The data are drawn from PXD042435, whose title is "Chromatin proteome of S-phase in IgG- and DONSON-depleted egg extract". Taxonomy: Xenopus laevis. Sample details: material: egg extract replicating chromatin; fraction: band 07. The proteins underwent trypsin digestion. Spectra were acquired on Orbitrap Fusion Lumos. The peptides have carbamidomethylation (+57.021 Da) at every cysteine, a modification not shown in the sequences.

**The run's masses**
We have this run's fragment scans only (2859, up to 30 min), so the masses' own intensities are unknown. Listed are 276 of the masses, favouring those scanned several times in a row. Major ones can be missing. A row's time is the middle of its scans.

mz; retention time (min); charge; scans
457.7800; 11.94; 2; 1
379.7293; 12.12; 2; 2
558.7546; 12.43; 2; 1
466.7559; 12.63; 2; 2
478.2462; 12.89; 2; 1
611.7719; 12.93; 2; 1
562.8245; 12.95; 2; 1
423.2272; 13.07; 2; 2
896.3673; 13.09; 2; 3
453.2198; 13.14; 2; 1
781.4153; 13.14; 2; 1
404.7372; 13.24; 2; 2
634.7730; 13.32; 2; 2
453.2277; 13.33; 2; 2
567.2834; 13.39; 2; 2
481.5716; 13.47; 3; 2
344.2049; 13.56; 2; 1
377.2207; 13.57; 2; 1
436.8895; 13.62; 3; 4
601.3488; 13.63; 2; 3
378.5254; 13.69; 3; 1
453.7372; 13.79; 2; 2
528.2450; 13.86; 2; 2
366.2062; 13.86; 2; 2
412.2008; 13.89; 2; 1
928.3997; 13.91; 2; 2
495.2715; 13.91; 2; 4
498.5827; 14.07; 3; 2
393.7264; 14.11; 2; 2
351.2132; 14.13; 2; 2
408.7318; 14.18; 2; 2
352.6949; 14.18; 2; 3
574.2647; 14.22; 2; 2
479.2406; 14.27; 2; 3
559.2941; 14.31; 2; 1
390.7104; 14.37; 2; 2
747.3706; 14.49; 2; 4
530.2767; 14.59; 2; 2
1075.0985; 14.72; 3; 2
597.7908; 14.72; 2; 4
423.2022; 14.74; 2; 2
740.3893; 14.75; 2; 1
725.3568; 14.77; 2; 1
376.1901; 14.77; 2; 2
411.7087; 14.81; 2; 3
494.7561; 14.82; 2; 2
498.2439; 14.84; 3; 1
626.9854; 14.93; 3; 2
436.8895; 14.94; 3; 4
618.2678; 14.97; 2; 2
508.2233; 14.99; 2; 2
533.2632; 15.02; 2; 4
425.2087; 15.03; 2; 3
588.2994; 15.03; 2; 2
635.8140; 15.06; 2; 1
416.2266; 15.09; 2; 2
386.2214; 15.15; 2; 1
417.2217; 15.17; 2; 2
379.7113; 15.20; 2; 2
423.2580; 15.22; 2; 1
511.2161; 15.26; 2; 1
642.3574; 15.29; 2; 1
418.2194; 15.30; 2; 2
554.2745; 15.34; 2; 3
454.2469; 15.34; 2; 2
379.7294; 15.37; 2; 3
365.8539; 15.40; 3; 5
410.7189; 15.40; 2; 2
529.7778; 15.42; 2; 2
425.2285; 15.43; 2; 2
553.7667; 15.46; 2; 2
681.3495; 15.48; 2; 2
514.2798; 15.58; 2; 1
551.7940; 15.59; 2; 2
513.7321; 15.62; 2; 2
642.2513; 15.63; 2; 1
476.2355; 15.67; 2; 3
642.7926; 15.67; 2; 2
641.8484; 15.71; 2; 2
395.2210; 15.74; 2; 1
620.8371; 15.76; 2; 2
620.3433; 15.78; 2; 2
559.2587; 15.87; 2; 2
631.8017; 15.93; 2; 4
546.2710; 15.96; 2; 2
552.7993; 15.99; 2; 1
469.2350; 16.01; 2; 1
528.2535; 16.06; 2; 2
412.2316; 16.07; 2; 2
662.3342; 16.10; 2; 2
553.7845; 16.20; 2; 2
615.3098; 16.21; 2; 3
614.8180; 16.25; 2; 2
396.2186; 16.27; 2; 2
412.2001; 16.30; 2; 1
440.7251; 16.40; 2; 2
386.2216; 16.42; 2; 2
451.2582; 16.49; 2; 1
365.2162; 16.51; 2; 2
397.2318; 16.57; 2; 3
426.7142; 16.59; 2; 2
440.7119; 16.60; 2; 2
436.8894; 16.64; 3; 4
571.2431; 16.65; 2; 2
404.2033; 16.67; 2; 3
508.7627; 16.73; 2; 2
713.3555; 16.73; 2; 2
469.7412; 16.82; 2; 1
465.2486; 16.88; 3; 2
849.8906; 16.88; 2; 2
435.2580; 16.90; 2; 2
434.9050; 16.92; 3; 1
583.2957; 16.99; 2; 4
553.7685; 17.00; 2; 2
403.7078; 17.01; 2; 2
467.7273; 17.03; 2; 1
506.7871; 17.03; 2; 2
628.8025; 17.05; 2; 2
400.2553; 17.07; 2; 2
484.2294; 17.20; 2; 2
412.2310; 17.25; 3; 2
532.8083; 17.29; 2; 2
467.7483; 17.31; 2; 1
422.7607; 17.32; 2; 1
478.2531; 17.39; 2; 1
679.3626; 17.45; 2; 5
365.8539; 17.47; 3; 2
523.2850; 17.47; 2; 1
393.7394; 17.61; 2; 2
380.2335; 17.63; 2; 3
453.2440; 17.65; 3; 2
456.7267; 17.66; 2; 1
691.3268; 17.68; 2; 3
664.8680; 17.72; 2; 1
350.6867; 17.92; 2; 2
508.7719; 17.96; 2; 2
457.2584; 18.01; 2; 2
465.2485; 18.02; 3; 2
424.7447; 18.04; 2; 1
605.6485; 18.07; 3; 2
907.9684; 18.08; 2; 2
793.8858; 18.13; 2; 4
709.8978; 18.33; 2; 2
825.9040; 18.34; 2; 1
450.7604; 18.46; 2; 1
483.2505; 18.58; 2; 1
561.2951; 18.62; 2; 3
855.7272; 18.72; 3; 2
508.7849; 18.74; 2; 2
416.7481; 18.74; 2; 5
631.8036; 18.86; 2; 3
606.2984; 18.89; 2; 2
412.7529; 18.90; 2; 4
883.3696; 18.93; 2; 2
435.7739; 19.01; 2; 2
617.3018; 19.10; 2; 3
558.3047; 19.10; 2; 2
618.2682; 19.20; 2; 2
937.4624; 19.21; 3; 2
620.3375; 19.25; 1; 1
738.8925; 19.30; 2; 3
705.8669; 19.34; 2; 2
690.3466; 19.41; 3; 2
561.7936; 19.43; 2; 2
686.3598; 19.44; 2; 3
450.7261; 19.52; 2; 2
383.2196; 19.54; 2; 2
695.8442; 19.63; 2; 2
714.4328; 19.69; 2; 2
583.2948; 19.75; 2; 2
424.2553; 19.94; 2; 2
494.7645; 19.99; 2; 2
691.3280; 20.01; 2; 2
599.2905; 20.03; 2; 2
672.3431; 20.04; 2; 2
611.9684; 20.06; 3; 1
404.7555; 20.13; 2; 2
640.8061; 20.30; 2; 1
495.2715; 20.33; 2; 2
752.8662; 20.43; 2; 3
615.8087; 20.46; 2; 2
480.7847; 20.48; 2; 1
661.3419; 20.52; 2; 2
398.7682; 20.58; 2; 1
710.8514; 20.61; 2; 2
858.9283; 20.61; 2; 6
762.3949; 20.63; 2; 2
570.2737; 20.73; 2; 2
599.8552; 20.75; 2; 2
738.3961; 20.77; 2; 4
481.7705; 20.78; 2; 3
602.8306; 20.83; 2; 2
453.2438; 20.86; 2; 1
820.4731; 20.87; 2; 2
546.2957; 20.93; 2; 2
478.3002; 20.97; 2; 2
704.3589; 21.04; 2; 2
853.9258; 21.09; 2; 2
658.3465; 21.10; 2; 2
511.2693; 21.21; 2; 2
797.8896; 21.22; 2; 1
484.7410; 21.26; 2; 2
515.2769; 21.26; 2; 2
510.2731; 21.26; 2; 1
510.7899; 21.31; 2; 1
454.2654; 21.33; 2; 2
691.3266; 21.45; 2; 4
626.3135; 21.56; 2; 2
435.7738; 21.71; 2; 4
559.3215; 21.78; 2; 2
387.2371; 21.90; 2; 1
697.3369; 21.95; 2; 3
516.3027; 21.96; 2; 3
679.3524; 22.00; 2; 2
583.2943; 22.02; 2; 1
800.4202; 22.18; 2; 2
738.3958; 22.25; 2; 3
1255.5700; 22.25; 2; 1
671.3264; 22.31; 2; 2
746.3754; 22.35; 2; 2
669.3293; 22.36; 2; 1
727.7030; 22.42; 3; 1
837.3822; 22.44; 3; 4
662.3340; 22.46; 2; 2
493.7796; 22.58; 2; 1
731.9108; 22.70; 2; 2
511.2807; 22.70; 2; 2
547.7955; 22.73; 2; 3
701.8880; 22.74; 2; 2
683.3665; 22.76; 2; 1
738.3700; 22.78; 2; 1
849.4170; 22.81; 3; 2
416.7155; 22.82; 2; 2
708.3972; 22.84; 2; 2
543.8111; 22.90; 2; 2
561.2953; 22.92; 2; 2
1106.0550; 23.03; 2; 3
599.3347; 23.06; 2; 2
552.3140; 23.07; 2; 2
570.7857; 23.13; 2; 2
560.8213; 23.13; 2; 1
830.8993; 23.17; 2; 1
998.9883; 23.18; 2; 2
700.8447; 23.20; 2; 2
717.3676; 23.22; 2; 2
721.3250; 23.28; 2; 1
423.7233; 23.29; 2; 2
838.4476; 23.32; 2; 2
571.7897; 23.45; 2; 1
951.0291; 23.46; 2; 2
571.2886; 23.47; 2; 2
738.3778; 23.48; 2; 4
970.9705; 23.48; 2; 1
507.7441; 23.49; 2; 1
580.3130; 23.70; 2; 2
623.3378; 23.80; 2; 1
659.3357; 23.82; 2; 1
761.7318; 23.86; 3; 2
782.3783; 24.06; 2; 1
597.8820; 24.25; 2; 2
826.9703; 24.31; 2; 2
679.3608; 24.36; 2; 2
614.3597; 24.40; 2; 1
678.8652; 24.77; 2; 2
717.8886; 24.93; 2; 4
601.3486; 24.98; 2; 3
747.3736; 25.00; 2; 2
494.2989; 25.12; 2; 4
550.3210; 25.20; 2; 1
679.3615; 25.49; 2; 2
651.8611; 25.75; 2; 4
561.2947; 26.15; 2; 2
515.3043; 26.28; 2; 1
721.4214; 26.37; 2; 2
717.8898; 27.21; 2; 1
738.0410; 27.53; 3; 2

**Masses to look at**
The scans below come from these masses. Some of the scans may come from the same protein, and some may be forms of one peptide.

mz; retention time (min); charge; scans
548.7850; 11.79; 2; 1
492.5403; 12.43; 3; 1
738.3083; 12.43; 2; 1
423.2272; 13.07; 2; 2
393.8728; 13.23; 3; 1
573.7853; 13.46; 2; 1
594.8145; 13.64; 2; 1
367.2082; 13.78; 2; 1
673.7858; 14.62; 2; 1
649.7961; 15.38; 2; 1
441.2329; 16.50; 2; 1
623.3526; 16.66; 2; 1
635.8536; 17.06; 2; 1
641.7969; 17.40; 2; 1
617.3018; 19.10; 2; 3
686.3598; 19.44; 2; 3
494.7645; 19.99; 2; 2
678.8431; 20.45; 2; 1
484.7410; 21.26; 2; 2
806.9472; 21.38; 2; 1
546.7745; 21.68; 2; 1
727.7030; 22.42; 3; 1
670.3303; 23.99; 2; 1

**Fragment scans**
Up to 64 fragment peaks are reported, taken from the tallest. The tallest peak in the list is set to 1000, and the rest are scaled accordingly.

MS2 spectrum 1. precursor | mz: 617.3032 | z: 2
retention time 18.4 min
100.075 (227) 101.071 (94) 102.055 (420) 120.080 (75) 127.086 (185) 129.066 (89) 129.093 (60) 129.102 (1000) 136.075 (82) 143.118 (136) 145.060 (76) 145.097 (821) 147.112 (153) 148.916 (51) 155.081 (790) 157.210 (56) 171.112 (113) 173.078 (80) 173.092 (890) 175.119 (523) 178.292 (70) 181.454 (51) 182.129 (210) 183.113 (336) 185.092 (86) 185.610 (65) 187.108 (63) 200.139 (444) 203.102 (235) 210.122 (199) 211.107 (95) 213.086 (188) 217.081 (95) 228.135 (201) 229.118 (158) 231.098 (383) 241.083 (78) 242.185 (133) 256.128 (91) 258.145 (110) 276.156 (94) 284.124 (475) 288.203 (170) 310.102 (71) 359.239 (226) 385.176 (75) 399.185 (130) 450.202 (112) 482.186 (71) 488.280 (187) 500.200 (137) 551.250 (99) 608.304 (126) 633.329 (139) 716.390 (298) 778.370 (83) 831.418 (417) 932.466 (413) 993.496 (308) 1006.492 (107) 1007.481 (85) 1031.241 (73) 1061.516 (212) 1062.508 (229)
Potential peptides:
- ATETDVEEALR (very high, 99%)
Source protein: DNA replication licensing factor mcm5-A (mcm5-a, P55862)
What each peak is: b2 (173.092), a2 (145.097), b2-H2O (155.081), y1 (175.119), b3-H2O (284.124), immonium E (102.055), y7 (831.418), y8 (932.466), internal-TE (231.098), y6 (716.390), internal-TE-CO (203.102), y3 (359.239), y9 (1061.516), internal-TE-H2O (213.086), y4 (488.280), y2 (288.203), internal-VE (229.118), b5-H2O (500.200), internal-TD (217.081), internal-VE-H2O (211.107)

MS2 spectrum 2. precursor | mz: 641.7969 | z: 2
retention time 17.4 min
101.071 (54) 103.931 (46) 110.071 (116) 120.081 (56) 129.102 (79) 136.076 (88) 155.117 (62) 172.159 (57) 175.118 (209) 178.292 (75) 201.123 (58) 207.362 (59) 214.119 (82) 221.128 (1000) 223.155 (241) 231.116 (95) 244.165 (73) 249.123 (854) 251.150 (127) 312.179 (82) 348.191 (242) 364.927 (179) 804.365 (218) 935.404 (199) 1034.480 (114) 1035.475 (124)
Potential peptides:
- TFVMAEEYHR (very high, 99%)
Source protein: Nuclear pore complex protein Nup93 (nup93, Q7ZX96)
What each peak is: a2 (221.128), b2 (249.123), b3 (348.191), y6 (804.365), y1 (175.118), y7 (935.404), y8 M+1 (1035.475), immonium H (110.071), y8 (1034.480), b2-H2O (231.116), immonium Y (136.076), y2 (312.179), immonium F (120.081)

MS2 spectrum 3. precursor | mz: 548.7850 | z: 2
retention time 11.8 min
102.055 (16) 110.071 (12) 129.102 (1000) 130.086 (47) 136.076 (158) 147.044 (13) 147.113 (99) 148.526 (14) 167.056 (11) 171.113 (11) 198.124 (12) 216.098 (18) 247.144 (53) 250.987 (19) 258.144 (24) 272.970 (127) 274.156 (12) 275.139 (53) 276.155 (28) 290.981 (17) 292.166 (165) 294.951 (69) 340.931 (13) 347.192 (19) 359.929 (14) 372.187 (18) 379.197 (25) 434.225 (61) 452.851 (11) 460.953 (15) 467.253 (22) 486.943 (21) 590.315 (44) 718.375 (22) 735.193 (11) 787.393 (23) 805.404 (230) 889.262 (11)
Potential peptides:
- YKSQGVSAEK (very high, 99%)
Source protein: Nuclear pore complex protein Nup93 (nup93, Q7ZX96)
What each peak is: y1-H2O (129.102), y8 (805.404), b2 (292.166), immonium Y (136.076), y1 (147.113), y4 (434.225), b2-NH3 (275.139), y1-NH3 (130.086), y6 (590.315), y2 (276.155), b3 (379.197), y2-H2O (258.144), y8-H2O (787.393), y9++ (467.253), y7 (718.375), y3 (347.192), internal-SQGV (372.187), internal-SQ (216.098), immonium E (102.055), b2-H2O (274.156)

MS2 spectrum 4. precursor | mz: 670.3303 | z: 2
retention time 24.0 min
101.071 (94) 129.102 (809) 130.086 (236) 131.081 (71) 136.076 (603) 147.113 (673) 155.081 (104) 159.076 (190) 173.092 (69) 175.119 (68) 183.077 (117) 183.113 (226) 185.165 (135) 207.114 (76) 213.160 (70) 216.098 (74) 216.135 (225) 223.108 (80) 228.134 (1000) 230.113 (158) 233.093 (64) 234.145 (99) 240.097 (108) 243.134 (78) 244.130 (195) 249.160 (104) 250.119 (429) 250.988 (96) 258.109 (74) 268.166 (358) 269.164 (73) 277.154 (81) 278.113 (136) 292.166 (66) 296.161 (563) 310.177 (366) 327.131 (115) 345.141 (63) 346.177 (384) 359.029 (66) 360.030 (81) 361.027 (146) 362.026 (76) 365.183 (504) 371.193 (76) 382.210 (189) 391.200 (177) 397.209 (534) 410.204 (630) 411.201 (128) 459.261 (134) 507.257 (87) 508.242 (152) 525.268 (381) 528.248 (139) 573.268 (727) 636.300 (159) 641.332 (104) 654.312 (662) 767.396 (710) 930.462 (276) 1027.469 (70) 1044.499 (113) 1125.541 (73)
Potential peptides:
- [Gln->pyro-Glu]-QALNYLEQSYK (very high, 99%)
Source protein: Nuclear pore complex protein Nup93 (nup93, Q7ZX96)
What each peak is: internal-LN (228.134), y1-H2O (129.102), b5 (573.268), y6 (767.396), y1 (147.113), y5 (654.312), b4 (410.204), immonium Y (136.076), b3 (296.161), y3 (397.209), internal-NY-CO (250.119), y4 (525.268), y2 (310.177), a3 (268.166), y7 (930.462), y1-NH3 (130.086), a4 (382.210), internal-LNY (391.200), y5-H2O (636.300), internal-EQ-CO (230.113), y4-NH3 (508.242), internal-NY (278.113), b2 (183.077), internal-EQS-H2O (327.131), y8 (1044.499), internal-EQ-H2O (240.097), internal-YL-CO (249.160), a2 (155.081), immonium Q (101.071), y4-H2O (507.257), internal-YL (277.154), internal-LE (243.134), internal-LEQ (371.193), internal-EQ (258.109), internal-QS (216.098), y8-NH3 (1027.469), y2-H2O (292.166), internal-EQS (345.141)

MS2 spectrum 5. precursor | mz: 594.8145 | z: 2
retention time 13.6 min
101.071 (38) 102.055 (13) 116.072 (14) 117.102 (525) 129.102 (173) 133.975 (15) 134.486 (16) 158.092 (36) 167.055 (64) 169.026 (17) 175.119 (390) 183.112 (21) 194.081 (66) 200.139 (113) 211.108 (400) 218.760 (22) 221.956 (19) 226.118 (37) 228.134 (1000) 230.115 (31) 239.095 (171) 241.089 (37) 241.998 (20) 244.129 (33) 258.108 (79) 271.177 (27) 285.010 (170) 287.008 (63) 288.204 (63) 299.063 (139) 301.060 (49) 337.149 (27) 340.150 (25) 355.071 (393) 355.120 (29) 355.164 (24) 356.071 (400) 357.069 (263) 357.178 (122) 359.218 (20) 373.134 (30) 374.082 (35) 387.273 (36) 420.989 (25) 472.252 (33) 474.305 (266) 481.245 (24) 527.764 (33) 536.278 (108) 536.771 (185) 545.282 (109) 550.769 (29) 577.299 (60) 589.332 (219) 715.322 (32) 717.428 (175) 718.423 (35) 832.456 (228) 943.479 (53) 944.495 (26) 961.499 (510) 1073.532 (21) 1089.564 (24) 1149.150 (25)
Potential peptides:
- VQEDKDSVLR (very high, 99%)
Source protein: Nuclear pore complex protein Nup93 (nup93, Q7ZX96)
What each peak is: b2 (228.134), y8 (961.499), b2-NH3 (211.108), y1 (175.119), y4 (474.305), y7 (832.456), y5 (589.332), y9-NH3++ (536.771), y6 (717.428), b3 (357.178), a2 (200.139), y9++ (545.282), y9-H2O++ (536.278), internal-QE (258.108), y2 (288.204), y8-H2O (943.479), immonium Q (101.071), y3 (387.273), y1-NH3 (158.092), y8-H2O++ (472.252), internal-DK (244.129), b6 (715.322), internal-QE-CO (230.115), internal-QED (373.134), y2-NH3 (271.177), b3-NH3 (340.150), y9 (1089.564), y6++ (359.218), immonium E (102.055)

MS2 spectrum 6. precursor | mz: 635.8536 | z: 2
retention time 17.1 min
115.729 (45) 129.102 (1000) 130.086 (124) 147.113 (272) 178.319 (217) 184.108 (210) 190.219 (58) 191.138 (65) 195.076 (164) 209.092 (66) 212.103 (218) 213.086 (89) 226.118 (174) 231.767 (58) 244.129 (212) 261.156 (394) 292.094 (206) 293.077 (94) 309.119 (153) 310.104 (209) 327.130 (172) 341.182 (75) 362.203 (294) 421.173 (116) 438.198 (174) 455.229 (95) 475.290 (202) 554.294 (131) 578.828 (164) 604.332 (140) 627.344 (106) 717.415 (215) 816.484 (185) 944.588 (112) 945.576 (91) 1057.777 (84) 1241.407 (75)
Potential peptides:
- NPDKVLELTNK (very high, 99%)
Source protein: Nuclear pore complex protein Nup93 (nup93, Q7ZX96)
What each peak is: y1-H2O (129.102), y2 (261.156), y3 (362.203), y1 (147.113), b2 (212.103), y6 (717.415), y2-NH3 (244.129), a2 (184.108), b3-NH3 (310.104), y4 (475.290), y7 (816.484), b4-NH3 (438.198), b3 (327.130), y10++ (578.828), b2-NH3 (195.076), b3-H2O (309.119), y5 (604.332), b5 (554.294), y1-NH3 (130.086), y8 (944.588), p-NH3++ (627.344), b4 (455.229), internal-PD (213.086), internal-PDK (341.182)

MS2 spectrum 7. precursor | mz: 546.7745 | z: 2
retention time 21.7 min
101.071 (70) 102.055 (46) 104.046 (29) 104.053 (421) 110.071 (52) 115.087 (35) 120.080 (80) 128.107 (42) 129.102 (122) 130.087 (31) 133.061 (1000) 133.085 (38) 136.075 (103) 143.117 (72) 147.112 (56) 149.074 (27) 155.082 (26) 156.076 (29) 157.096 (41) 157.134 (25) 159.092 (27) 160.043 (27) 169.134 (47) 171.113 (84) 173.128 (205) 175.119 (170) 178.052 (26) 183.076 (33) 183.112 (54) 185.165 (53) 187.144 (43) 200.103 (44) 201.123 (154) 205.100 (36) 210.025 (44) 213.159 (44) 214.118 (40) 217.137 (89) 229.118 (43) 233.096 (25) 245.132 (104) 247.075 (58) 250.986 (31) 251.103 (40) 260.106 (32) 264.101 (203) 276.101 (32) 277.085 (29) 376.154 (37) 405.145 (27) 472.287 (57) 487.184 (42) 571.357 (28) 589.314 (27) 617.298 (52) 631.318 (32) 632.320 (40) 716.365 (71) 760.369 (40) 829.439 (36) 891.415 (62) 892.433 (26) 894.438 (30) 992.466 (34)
Potential peptides:
- LVQM[Oxidation]EVLMN (very high, 98%)
Source protein: Nuclear pore complex protein Nup93 (nup93, Q7ZX96)
What each peak is: y1 (133.061), immonium M (104.053), y2 (264.101), internal-EV-CO (201.123), internal-LM (245.132), internal-LM-CO (217.137), b6 (716.365), immonium Q (101.071), y2-NH3 (247.075), a2 (185.165), b5 (617.298), immonium E (102.055), b2 (213.159), internal-EV (229.118), internal-M[Oxidation]EV (376.154), b7 (829.439), internal-QM[Oxidation] (276.101), internal-M[Oxidation]E (277.085), internal-QM[Oxidation]E (405.145)

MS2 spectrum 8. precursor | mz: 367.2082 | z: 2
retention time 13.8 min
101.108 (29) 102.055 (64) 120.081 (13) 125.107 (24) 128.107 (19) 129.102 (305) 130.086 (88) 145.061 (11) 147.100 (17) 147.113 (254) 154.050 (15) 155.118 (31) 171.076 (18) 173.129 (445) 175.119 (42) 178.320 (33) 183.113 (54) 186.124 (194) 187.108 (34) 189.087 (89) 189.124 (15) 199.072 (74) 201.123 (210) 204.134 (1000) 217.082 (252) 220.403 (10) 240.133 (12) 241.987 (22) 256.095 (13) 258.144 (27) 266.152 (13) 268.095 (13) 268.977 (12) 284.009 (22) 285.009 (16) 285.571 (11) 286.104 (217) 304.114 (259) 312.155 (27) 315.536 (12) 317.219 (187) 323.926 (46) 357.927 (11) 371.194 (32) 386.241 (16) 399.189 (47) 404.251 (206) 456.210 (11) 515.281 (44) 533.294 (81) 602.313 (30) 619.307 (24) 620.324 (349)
Potential peptides:
- ISESLGK (very high, 99%)
Source protein: DNA replication licensing factor mcm5-A (mcm5-a, P55862) (or a close relative)
What each peak is: y2 (204.134), a2 (173.129), y6 (620.324), y1-H2O (129.102), internal-SES (304.114), y1 (147.113), internal-SE (217.082), internal-SES-H2O (286.104), b2 (201.123), y4 (404.251), y2-H2O (186.124), y3 (317.219), internal-SE-CO (189.087), y1-NH3 (130.086), y5 (533.294), internal-SE-H2O (199.072), immonium E (102.055), b2-H2O (183.113), b4-H2O (399.189), y5-H2O (515.281), y2-NH3 (187.108), y6-H2O (602.313), immonium K (101.108), b3-H2O (312.155), y5-H2O++ (258.144), y4-H2O (386.241)

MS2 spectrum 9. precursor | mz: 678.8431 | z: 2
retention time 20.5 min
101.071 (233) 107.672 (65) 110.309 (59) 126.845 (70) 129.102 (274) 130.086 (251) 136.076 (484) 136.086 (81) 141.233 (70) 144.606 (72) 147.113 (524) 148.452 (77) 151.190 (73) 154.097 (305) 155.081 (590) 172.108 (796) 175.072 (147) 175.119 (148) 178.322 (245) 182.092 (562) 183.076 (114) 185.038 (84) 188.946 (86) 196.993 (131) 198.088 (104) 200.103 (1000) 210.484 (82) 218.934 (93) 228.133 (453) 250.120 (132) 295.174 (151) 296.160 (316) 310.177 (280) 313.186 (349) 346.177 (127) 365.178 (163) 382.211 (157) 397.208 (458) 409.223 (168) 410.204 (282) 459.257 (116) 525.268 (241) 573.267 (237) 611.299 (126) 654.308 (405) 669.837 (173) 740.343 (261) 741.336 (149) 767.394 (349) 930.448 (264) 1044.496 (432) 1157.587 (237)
Against scan 4, this peptide measures about 17.03 Da heavier. Recurring here: that scan's y1, y2, y3, y4, y5, y6, y7 and y8. Shifted by that mass: that scan's b2 to 200.103, b3 to 313.186.
Potential peptides:
- QALNYLEQSYK (very high, 99%)
Source protein: Nuclear pore complex protein Nup93 (nup93, Q7ZX96)
What each peak is: b2 (200.103), a2 (172.108), b2-H2O (182.092), y1 (147.113), immonium Y (136.076), y3 (397.208), internal-LN (228.133), y8 (1044.496), y5 (654.308), b3 (313.186), y6 (767.394), b3-NH3 (296.160), b4-NH3 (410.204), y2 (310.177), y1-H2O (129.102), y7 (930.448), y1-NH3 (130.086), y4 (525.268), b5-NH3 (573.267), y9 (1157.587), a1 (101.071), p-H2O++ (669.837), b4-H2O (409.223), b3-H2O (295.174), b2-NH3 (183.076)

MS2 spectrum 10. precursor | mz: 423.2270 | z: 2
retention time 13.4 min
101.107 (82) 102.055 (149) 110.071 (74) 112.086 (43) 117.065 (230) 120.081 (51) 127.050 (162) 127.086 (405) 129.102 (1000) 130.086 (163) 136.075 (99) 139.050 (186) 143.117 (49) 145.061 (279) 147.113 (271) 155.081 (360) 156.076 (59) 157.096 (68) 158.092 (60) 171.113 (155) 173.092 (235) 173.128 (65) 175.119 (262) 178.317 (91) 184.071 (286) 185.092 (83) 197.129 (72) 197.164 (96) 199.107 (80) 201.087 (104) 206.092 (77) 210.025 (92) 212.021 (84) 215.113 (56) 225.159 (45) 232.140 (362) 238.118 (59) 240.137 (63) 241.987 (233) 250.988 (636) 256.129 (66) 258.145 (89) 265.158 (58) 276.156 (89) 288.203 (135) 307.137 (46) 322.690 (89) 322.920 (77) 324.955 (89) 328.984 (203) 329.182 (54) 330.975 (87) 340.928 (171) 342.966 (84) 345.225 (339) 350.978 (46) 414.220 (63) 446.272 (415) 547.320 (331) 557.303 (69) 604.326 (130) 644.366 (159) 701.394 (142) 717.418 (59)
Potential peptides:
- GSGPTTLGR (very high, 99%)
Source protein: Nuclear pore complex protein Nup93 (nup93, Q7ZX96)
What each peak is: y4 (446.272), y2 (232.140), y3 (345.225), y5 (547.320), b3-H2O (184.071), b2 (145.061), y1 (175.119), a2 (117.065), b2-H2O (127.050), y6 (644.366), y7 (701.394), y6++ (322.690), internal-GPT (256.129), p-H2O++ (414.220), y1-NH3 (158.092), internal-GPT-H2O (238.118), y5-H2O++ (265.158), y2-NH3 (215.113), immonium R-NH3 (112.086)

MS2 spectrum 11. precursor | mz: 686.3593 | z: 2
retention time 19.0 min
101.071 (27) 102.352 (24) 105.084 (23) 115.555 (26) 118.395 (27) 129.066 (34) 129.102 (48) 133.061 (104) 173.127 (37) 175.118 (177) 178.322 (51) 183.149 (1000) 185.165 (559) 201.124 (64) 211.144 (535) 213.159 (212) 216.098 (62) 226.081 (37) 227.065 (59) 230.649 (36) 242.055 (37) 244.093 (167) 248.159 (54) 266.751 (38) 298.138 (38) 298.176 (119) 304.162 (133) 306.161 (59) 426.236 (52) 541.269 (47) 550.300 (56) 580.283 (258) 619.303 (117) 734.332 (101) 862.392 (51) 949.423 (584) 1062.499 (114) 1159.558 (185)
Potential peptides:
- LVPLSQDSVEER (very high, 99%)
Source protein: Nuclear pore complex protein Nup93 (nup93, Q7ZX96)
What each peak is: internal-PL-CO (183.149), y8 (949.423), a2 (185.165), internal-PL (211.144), y10++ (580.283), b2 (213.159), y10 (1159.558), y1 (175.118), internal-QD (244.093), y2 (304.162), internal-PLS (298.176), y5 (619.303), y9 (1062.499), y6 (734.332), internal-LS (201.124), internal-SQ (216.098), internal-PLSQ (426.236), y7 (862.392), internal-LS-CO (173.127), immonium Q (101.071)

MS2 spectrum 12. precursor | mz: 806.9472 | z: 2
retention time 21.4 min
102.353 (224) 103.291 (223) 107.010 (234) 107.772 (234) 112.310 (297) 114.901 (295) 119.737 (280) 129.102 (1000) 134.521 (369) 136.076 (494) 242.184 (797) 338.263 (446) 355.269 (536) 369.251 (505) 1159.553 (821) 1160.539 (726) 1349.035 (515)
Potential peptides:
- LKLVPLSQDSVEER (low, 50%)
Source protein: Nuclear pore complex protein Nup93 (nup93, Q7ZX96), if the peptide is right
What each peak is: y10 (1159.553), b2 (242.184), b3 (355.269)

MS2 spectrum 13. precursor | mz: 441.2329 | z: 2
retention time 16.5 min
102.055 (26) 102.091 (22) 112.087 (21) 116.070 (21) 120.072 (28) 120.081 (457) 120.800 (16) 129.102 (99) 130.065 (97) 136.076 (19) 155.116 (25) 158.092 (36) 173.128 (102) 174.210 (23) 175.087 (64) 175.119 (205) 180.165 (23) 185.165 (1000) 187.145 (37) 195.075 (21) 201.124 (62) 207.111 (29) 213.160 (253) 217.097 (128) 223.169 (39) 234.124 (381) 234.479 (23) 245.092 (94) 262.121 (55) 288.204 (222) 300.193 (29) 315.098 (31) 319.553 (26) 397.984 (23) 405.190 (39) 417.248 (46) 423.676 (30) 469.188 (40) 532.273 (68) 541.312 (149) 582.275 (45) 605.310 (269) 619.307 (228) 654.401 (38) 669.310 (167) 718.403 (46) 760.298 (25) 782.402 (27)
Potential peptides:
- VLSLM[Oxidation]M[Oxidation]R (moderate, 80%)
Source protein: DNA replication licensing factor mcm5-A (mcm5-a, P55862), if the peptide is right
What each peak is: a2 (185.165), y5-CH4SO (605.310), b2 (213.160), y1 (175.119), y5 (669.310), y4 (582.275), y3 (469.188), y3-CH4SO (405.190), y1-NH3 (158.092), b3 (300.193), immonium R-NH3 (112.087)

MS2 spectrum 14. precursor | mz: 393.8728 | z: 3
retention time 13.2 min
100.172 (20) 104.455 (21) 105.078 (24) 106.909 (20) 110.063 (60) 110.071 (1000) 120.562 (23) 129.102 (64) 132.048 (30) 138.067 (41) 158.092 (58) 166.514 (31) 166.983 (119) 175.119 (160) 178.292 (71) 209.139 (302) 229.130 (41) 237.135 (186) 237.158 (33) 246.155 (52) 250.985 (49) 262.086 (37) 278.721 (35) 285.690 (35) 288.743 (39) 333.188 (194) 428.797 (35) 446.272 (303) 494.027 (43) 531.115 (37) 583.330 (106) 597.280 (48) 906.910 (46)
Potential peptides:
- HVM[Oxidation]NVHLSAR (very high, 99%)
Source protein: DNA replication licensing factor mcm5-A (mcm5-a, P55862) (or a close relative)
What each peak is: immonium H (110.071), y4 (446.272), a2 (209.139), y3 (333.188), b2 (237.135), y1 (175.119), y5 (583.330), y1-NH3 (158.092), y2 (246.155), b5 (597.280), y2-NH3 (229.130), internal-M[Oxidation]N (262.086)

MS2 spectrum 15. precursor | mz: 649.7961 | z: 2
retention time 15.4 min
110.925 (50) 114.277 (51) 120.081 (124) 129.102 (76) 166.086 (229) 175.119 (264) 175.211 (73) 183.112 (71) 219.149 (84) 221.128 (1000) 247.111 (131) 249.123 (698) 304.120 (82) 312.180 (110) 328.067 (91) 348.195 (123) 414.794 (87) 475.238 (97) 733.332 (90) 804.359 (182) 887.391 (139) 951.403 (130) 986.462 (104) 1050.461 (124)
Compared with scan 2, this peptide measures about 16.00 Da heavier. Recurring here: scan 2's b2, b3, y1, y2 and y6. Moved by the same mass: that scan's y7 to 951.403, y8 to 1050.461.
Potential peptides:
- TFVM[Oxidation]AEEYHR (very high, 99%)
Source protein: Nuclear pore complex protein Nup93 (nup93, Q7ZX96)
What each peak is: a2 (221.128), b2 (249.123), y1 (175.119), y6 (804.359), internal-VM[Oxidation] (247.111), y7 (951.403), immonium F (120.081), y8 (1050.461), b3 (348.195), y2 (312.180), y8-CH4SO (986.462), y3 (475.238), y5 (733.332)

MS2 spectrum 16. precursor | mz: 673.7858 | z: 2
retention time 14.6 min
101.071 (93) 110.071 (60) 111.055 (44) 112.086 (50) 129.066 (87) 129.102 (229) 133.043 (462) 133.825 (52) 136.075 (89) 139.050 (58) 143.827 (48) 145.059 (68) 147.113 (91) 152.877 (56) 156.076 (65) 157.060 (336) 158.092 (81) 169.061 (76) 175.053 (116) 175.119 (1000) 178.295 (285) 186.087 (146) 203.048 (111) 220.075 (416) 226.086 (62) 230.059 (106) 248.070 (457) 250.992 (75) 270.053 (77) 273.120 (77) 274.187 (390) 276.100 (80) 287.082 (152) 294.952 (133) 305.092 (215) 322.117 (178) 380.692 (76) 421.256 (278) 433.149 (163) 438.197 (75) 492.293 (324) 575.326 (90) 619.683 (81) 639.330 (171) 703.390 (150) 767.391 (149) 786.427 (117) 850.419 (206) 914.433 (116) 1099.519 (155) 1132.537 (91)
Potential peptides:
- CSGQM[Oxidation]QM[Oxidation]AFVR (very high, 99%)
Source protein: Nuclear pore complex protein Nup93 (nup93, Q7ZX96)
What each peak is: y1 (175.119), a1 (133.043), b2 (248.070), a2 (220.075), y2 (274.187), y4 (492.293), y3 (421.256), b3 (305.092), y7-CH4SO (850.419), y5 (639.330), b4 (433.149), b3-H2O (287.082), y6-CH4SO (703.390), y6 (767.391), internal-GQ (186.087), y7 (914.433), b2-H2O (230.059), immonium Q (101.071), y1-NH3 (158.092), internal-QM[Oxidation] (276.100), internal-SGQ (273.120), internal-SG (145.059), immonium R-NH3 (112.086)

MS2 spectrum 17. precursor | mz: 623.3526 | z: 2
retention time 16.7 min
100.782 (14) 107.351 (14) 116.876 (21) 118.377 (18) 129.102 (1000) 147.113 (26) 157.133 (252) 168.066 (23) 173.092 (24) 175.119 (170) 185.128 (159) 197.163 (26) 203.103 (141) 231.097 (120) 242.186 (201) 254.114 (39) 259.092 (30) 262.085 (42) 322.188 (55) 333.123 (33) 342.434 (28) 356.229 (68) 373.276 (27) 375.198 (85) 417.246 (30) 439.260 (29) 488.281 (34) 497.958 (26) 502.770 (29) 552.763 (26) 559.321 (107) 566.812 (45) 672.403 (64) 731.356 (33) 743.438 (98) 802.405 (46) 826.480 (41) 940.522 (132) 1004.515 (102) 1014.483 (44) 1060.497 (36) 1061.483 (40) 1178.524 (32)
Potential peptides:
- LKNM[Oxidation]ALAIAER (very high, 99%)
Source protein: Nuclear pore complex protein Nup93 (nup93, Q7ZX96)
What each peak is: b2 (242.186), y1 (175.119), y9-CH4SO (940.522), y5 (559.321), y9 (1004.515), y7 (743.438), y3 (375.198), b3 (356.229), y6 (672.403), y10++ (566.812), y8-CH4SO (826.480), y4 (488.281), internal-NM[Oxidation]A (333.123), y9++ (502.770)

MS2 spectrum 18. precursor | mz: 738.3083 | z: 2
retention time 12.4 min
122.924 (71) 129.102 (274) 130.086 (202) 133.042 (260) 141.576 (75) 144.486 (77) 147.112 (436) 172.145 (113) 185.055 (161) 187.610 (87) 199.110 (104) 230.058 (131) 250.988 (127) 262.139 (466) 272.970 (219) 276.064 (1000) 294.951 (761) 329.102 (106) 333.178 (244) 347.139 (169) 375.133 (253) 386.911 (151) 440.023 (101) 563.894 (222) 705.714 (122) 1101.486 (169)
Potential peptides:
- CDVSDNHSEVADK (high, 90%)
Source protein: Nuclear pore complex protein Nup93 (nup93, Q7ZX96)
What each peak is: b2 (276.064), y2 (262.139), y1 (147.112), y1-H2O (129.102), a1 (133.042), b3 (375.133), y3 (333.178), y1-NH3 (130.086), a3 (347.139), y10 (1101.486)

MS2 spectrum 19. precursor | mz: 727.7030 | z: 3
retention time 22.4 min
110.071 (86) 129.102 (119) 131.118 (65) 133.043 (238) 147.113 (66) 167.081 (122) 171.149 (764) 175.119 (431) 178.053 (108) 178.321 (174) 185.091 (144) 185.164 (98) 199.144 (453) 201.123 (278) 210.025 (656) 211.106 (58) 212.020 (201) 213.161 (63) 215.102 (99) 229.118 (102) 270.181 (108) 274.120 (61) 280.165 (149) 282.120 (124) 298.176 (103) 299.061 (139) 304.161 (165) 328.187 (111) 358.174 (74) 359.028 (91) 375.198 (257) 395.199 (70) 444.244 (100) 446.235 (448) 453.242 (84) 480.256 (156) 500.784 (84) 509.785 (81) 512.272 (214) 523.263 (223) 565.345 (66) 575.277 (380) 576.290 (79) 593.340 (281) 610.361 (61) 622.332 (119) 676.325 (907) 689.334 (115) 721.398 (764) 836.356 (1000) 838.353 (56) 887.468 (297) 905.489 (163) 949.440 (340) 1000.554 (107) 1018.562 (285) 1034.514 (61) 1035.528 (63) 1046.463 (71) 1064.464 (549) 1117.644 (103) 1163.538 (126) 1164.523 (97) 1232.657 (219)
Potential peptides:
- VVSGHLQPSLVDLCTEAAER (very high, 99%)
Source protein: Nuclear pore complex protein Nup93 (nup93, Q7ZX96)
What each peak is: y7 (836.356), y6 (676.325), b7 (721.398), a2 (171.149), y9 (1064.464), b2 (199.144), y4 (446.235), y1 (175.119), y5 (575.277), y8 (949.440), b9-H2O (887.468), b10 (1018.562), b6 (593.340), internal-SL (201.123), y3 (375.198), immonium C(cam) (133.043), b12 (1232.657), internal-PSLVD (512.272), y2 (304.161), b9 (905.489), b5 (480.256), internal-PSL-H2O (280.165), internal-PS (185.091), y10 (1163.538), internal-SGH (282.120), internal-PS-H2O (167.081), internal-LVD (328.187), b10-H2O (1000.554), internal-PSL (298.176), b11 (1117.644), internal-DL (229.118), b9-H2O++ (444.244), internal-VD (215.102), internal-LV-CO (185.164), immonium H (110.071), b9++ (453.242), b10-H2O++ (500.784), b10++ (509.785), y3-NH3 (358.174), y9-H2O (1046.463), a6 (565.345), internal-LV (213.161), internal-LC (274.120)

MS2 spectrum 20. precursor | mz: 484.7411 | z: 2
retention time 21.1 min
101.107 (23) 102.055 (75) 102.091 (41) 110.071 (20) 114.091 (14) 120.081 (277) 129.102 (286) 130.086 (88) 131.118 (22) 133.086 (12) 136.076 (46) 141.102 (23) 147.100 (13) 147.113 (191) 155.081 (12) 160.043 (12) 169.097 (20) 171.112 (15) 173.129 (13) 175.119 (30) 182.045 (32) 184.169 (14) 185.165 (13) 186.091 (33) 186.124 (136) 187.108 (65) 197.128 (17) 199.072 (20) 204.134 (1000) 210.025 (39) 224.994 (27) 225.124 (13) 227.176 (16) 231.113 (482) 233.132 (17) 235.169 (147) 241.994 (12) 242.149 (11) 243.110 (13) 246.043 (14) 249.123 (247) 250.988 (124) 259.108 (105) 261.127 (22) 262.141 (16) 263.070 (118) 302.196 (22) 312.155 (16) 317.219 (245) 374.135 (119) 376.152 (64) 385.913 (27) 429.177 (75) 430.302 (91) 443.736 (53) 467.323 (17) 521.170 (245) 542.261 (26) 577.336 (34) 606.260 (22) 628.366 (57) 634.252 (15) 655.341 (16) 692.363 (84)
Potential peptides:
- EFDM[Oxidation]LLGK (low, 50%)
- EFDM[Oxidation]ILGK (low, 50%)
The sequence fits with Ile and with Leu.
Source protein: Nuclear pore complex protein Nup93 (nup93, Q7ZX96)
What each peak is, assuming the first: y2 (204.134), y1-H2O (129.102), immonium F (120.081), a2 (249.123), b4-H2O (521.170), y3 (317.219), y1 (147.113), y2-H2O (186.124), b3-H2O (374.135), internal-DM[Oxidation] (263.070), b2-H2O (259.108), y4 (430.302), y1-NH3 (130.086), y6 (692.363), a1 (102.055), y2-NH3 (187.108), internal-DM[Oxidation]L (376.152), y6-CH4SO (628.366), y5 (577.336), immonium K (101.107), internal-M[Oxidation]L (261.127), internal-M[Oxidation]L-CO (233.132), internal-LL (227.176), b5-H2O (634.252), internal-LG (171.112)

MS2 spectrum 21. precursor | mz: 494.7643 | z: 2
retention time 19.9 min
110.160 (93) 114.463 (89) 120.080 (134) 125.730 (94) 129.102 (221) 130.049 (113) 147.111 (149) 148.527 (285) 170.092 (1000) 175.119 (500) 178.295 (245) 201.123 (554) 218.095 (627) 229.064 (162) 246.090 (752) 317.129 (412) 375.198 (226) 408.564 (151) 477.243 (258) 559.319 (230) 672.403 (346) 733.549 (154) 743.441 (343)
Compared with scan 17, this peptide measures about 257.18 Da lighter. Shared peaks include that scan's y1, y3, y5, y6 and y7.
Potential peptides:
- NMALAIAER (very high, 99%)
Source protein: Nuclear pore complex protein Nup93 (nup93, Q7ZX96)
What each peak is: b2 (246.090), a2 (218.095), y1 (175.119), b3 (317.129), y6 (672.403), y7 (743.441), y5 (559.319), y3 (375.198), b2-NH3 (229.064)

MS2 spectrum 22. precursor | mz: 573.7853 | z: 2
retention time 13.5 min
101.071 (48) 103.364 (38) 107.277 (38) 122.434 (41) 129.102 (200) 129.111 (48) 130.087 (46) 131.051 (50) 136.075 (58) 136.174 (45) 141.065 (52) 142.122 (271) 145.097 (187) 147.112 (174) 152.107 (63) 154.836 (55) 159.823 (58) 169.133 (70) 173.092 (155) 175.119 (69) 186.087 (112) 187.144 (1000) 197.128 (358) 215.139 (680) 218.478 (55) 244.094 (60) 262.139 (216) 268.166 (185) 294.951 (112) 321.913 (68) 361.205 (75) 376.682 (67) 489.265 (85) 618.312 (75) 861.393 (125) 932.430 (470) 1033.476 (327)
Potential peptides:
- ITANEEQVDK (very high, 99%)
Source protein: DNA helicase (xrcc6.L, Q6AZR6)
What each peak is: a2 (187.144), b2 (215.139), y8 (932.430), b2-H2O (197.128), y9 (1033.476), y2 (262.139), y1-H2O (129.102), internal-TA-CO (145.097), b3-H2O (268.166), y1 (147.112), internal-TA (173.092), y7 (861.393), internal-AN (186.087), y4 (489.265), y5 (618.312), y3 (361.205), internal-NE (244.094), immonium Q (101.071), y1-NH3 (130.087)

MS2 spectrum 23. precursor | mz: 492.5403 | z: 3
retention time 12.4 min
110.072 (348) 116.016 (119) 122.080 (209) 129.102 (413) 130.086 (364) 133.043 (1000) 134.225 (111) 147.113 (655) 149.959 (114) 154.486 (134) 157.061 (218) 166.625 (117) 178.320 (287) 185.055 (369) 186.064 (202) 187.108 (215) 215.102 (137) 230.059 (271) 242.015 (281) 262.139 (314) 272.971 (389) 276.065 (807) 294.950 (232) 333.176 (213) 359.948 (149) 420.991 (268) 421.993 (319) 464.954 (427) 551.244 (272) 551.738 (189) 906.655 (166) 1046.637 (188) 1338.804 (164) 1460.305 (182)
Same neutral mass as scan 18, at another charge and at about the same time. Shared peaks include that scan's b2, y1, y2 and y3.
Potential peptides:
- CDVSDNHSEVADK (high, 90%)
Source protein: Nuclear pore complex protein Nup93 (nup93, Q7ZX96)
What each peak is: a1 (133.043), b2 (276.065), y1 (147.113), y1-H2O (129.102), y1-NH3 (130.086), immonium H (110.072), y2 (262.139), y10++ (551.244), internal-VS (187.108), y3 (333.176), internal-DV (215.102)

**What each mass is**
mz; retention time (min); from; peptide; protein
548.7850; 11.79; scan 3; YKSQGVSAEK; nup93
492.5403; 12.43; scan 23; CDVSDNHSEVADK; nup93
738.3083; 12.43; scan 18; CDVSDNHSEVADK; nup93
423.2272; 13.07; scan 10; GSGPTTLGR; nup93
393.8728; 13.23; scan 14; HVM[Oxidation]NVHLSAR; mcm5-a (or a close relative)
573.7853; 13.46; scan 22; ITANEEQVDK; xrcc6.L
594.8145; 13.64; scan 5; VQEDKDSVLR; nup93
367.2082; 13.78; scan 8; ISESLGK; mcm5-a (or a close relative)
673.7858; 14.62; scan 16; CSGQM[Oxidation]QM[Oxidation]AFVR; nup93
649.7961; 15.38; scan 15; TFVM[Oxidation]AEEYHR; nup93
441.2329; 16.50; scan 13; VLSLM[Oxidation]M[Oxidation]R (uncertain); mcm5-a, if the peptide is right
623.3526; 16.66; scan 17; LKNM[Oxidation]ALAIAER; nup93
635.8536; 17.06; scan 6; NPDKVLELTNK; nup93
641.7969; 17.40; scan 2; TFVMAEEYHR; nup93
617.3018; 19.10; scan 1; ATETDVEEALR; mcm5-a
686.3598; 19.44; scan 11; LVPLSQDSVEER; nup93
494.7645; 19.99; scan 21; NMALAIAER; nup93
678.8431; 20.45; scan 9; QALNYLEQSYK; nup93
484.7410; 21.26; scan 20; EFDM[Oxidation]LLGK (I or L uncertain); nup93
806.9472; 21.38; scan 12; LKLVPLSQDSVEER (only a guess); nup93, if the peptide is right
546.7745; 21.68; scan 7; LVQM[Oxidation]EVLMN; nup93
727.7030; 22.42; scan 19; VVSGHLQPSLVDLCTEAAER; nup93
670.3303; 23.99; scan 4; [Gln->pyro-Glu]-QALNYLEQSYK; nup93

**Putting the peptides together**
- Scans 1, 8 and 14: 3 peptides of DNA replication licensing factor mcm5-A (mcm5-a, P55862). These scans cover residues 536-545, 620-626 and 633-643 of its 735 residues. 2 of the peptides could also come from a close relative. Scan 13 may belong here too.
- Scans 2, 3, 4, 5, 6, 7, 9, 10, 11, 15, 16, 17, 18, 19, 20, 21 and 23: 14 peptides of Nuclear pore complex protein Nup93 (nup93, Q7ZX96). These scans cover residues 121-130, 196-215, 247-268, 398-410, 580-587, 635-645, 664-684, 720-731, 766-774, 778-787 and 812-820 of its 820 residues. Scan 12 may belong here too.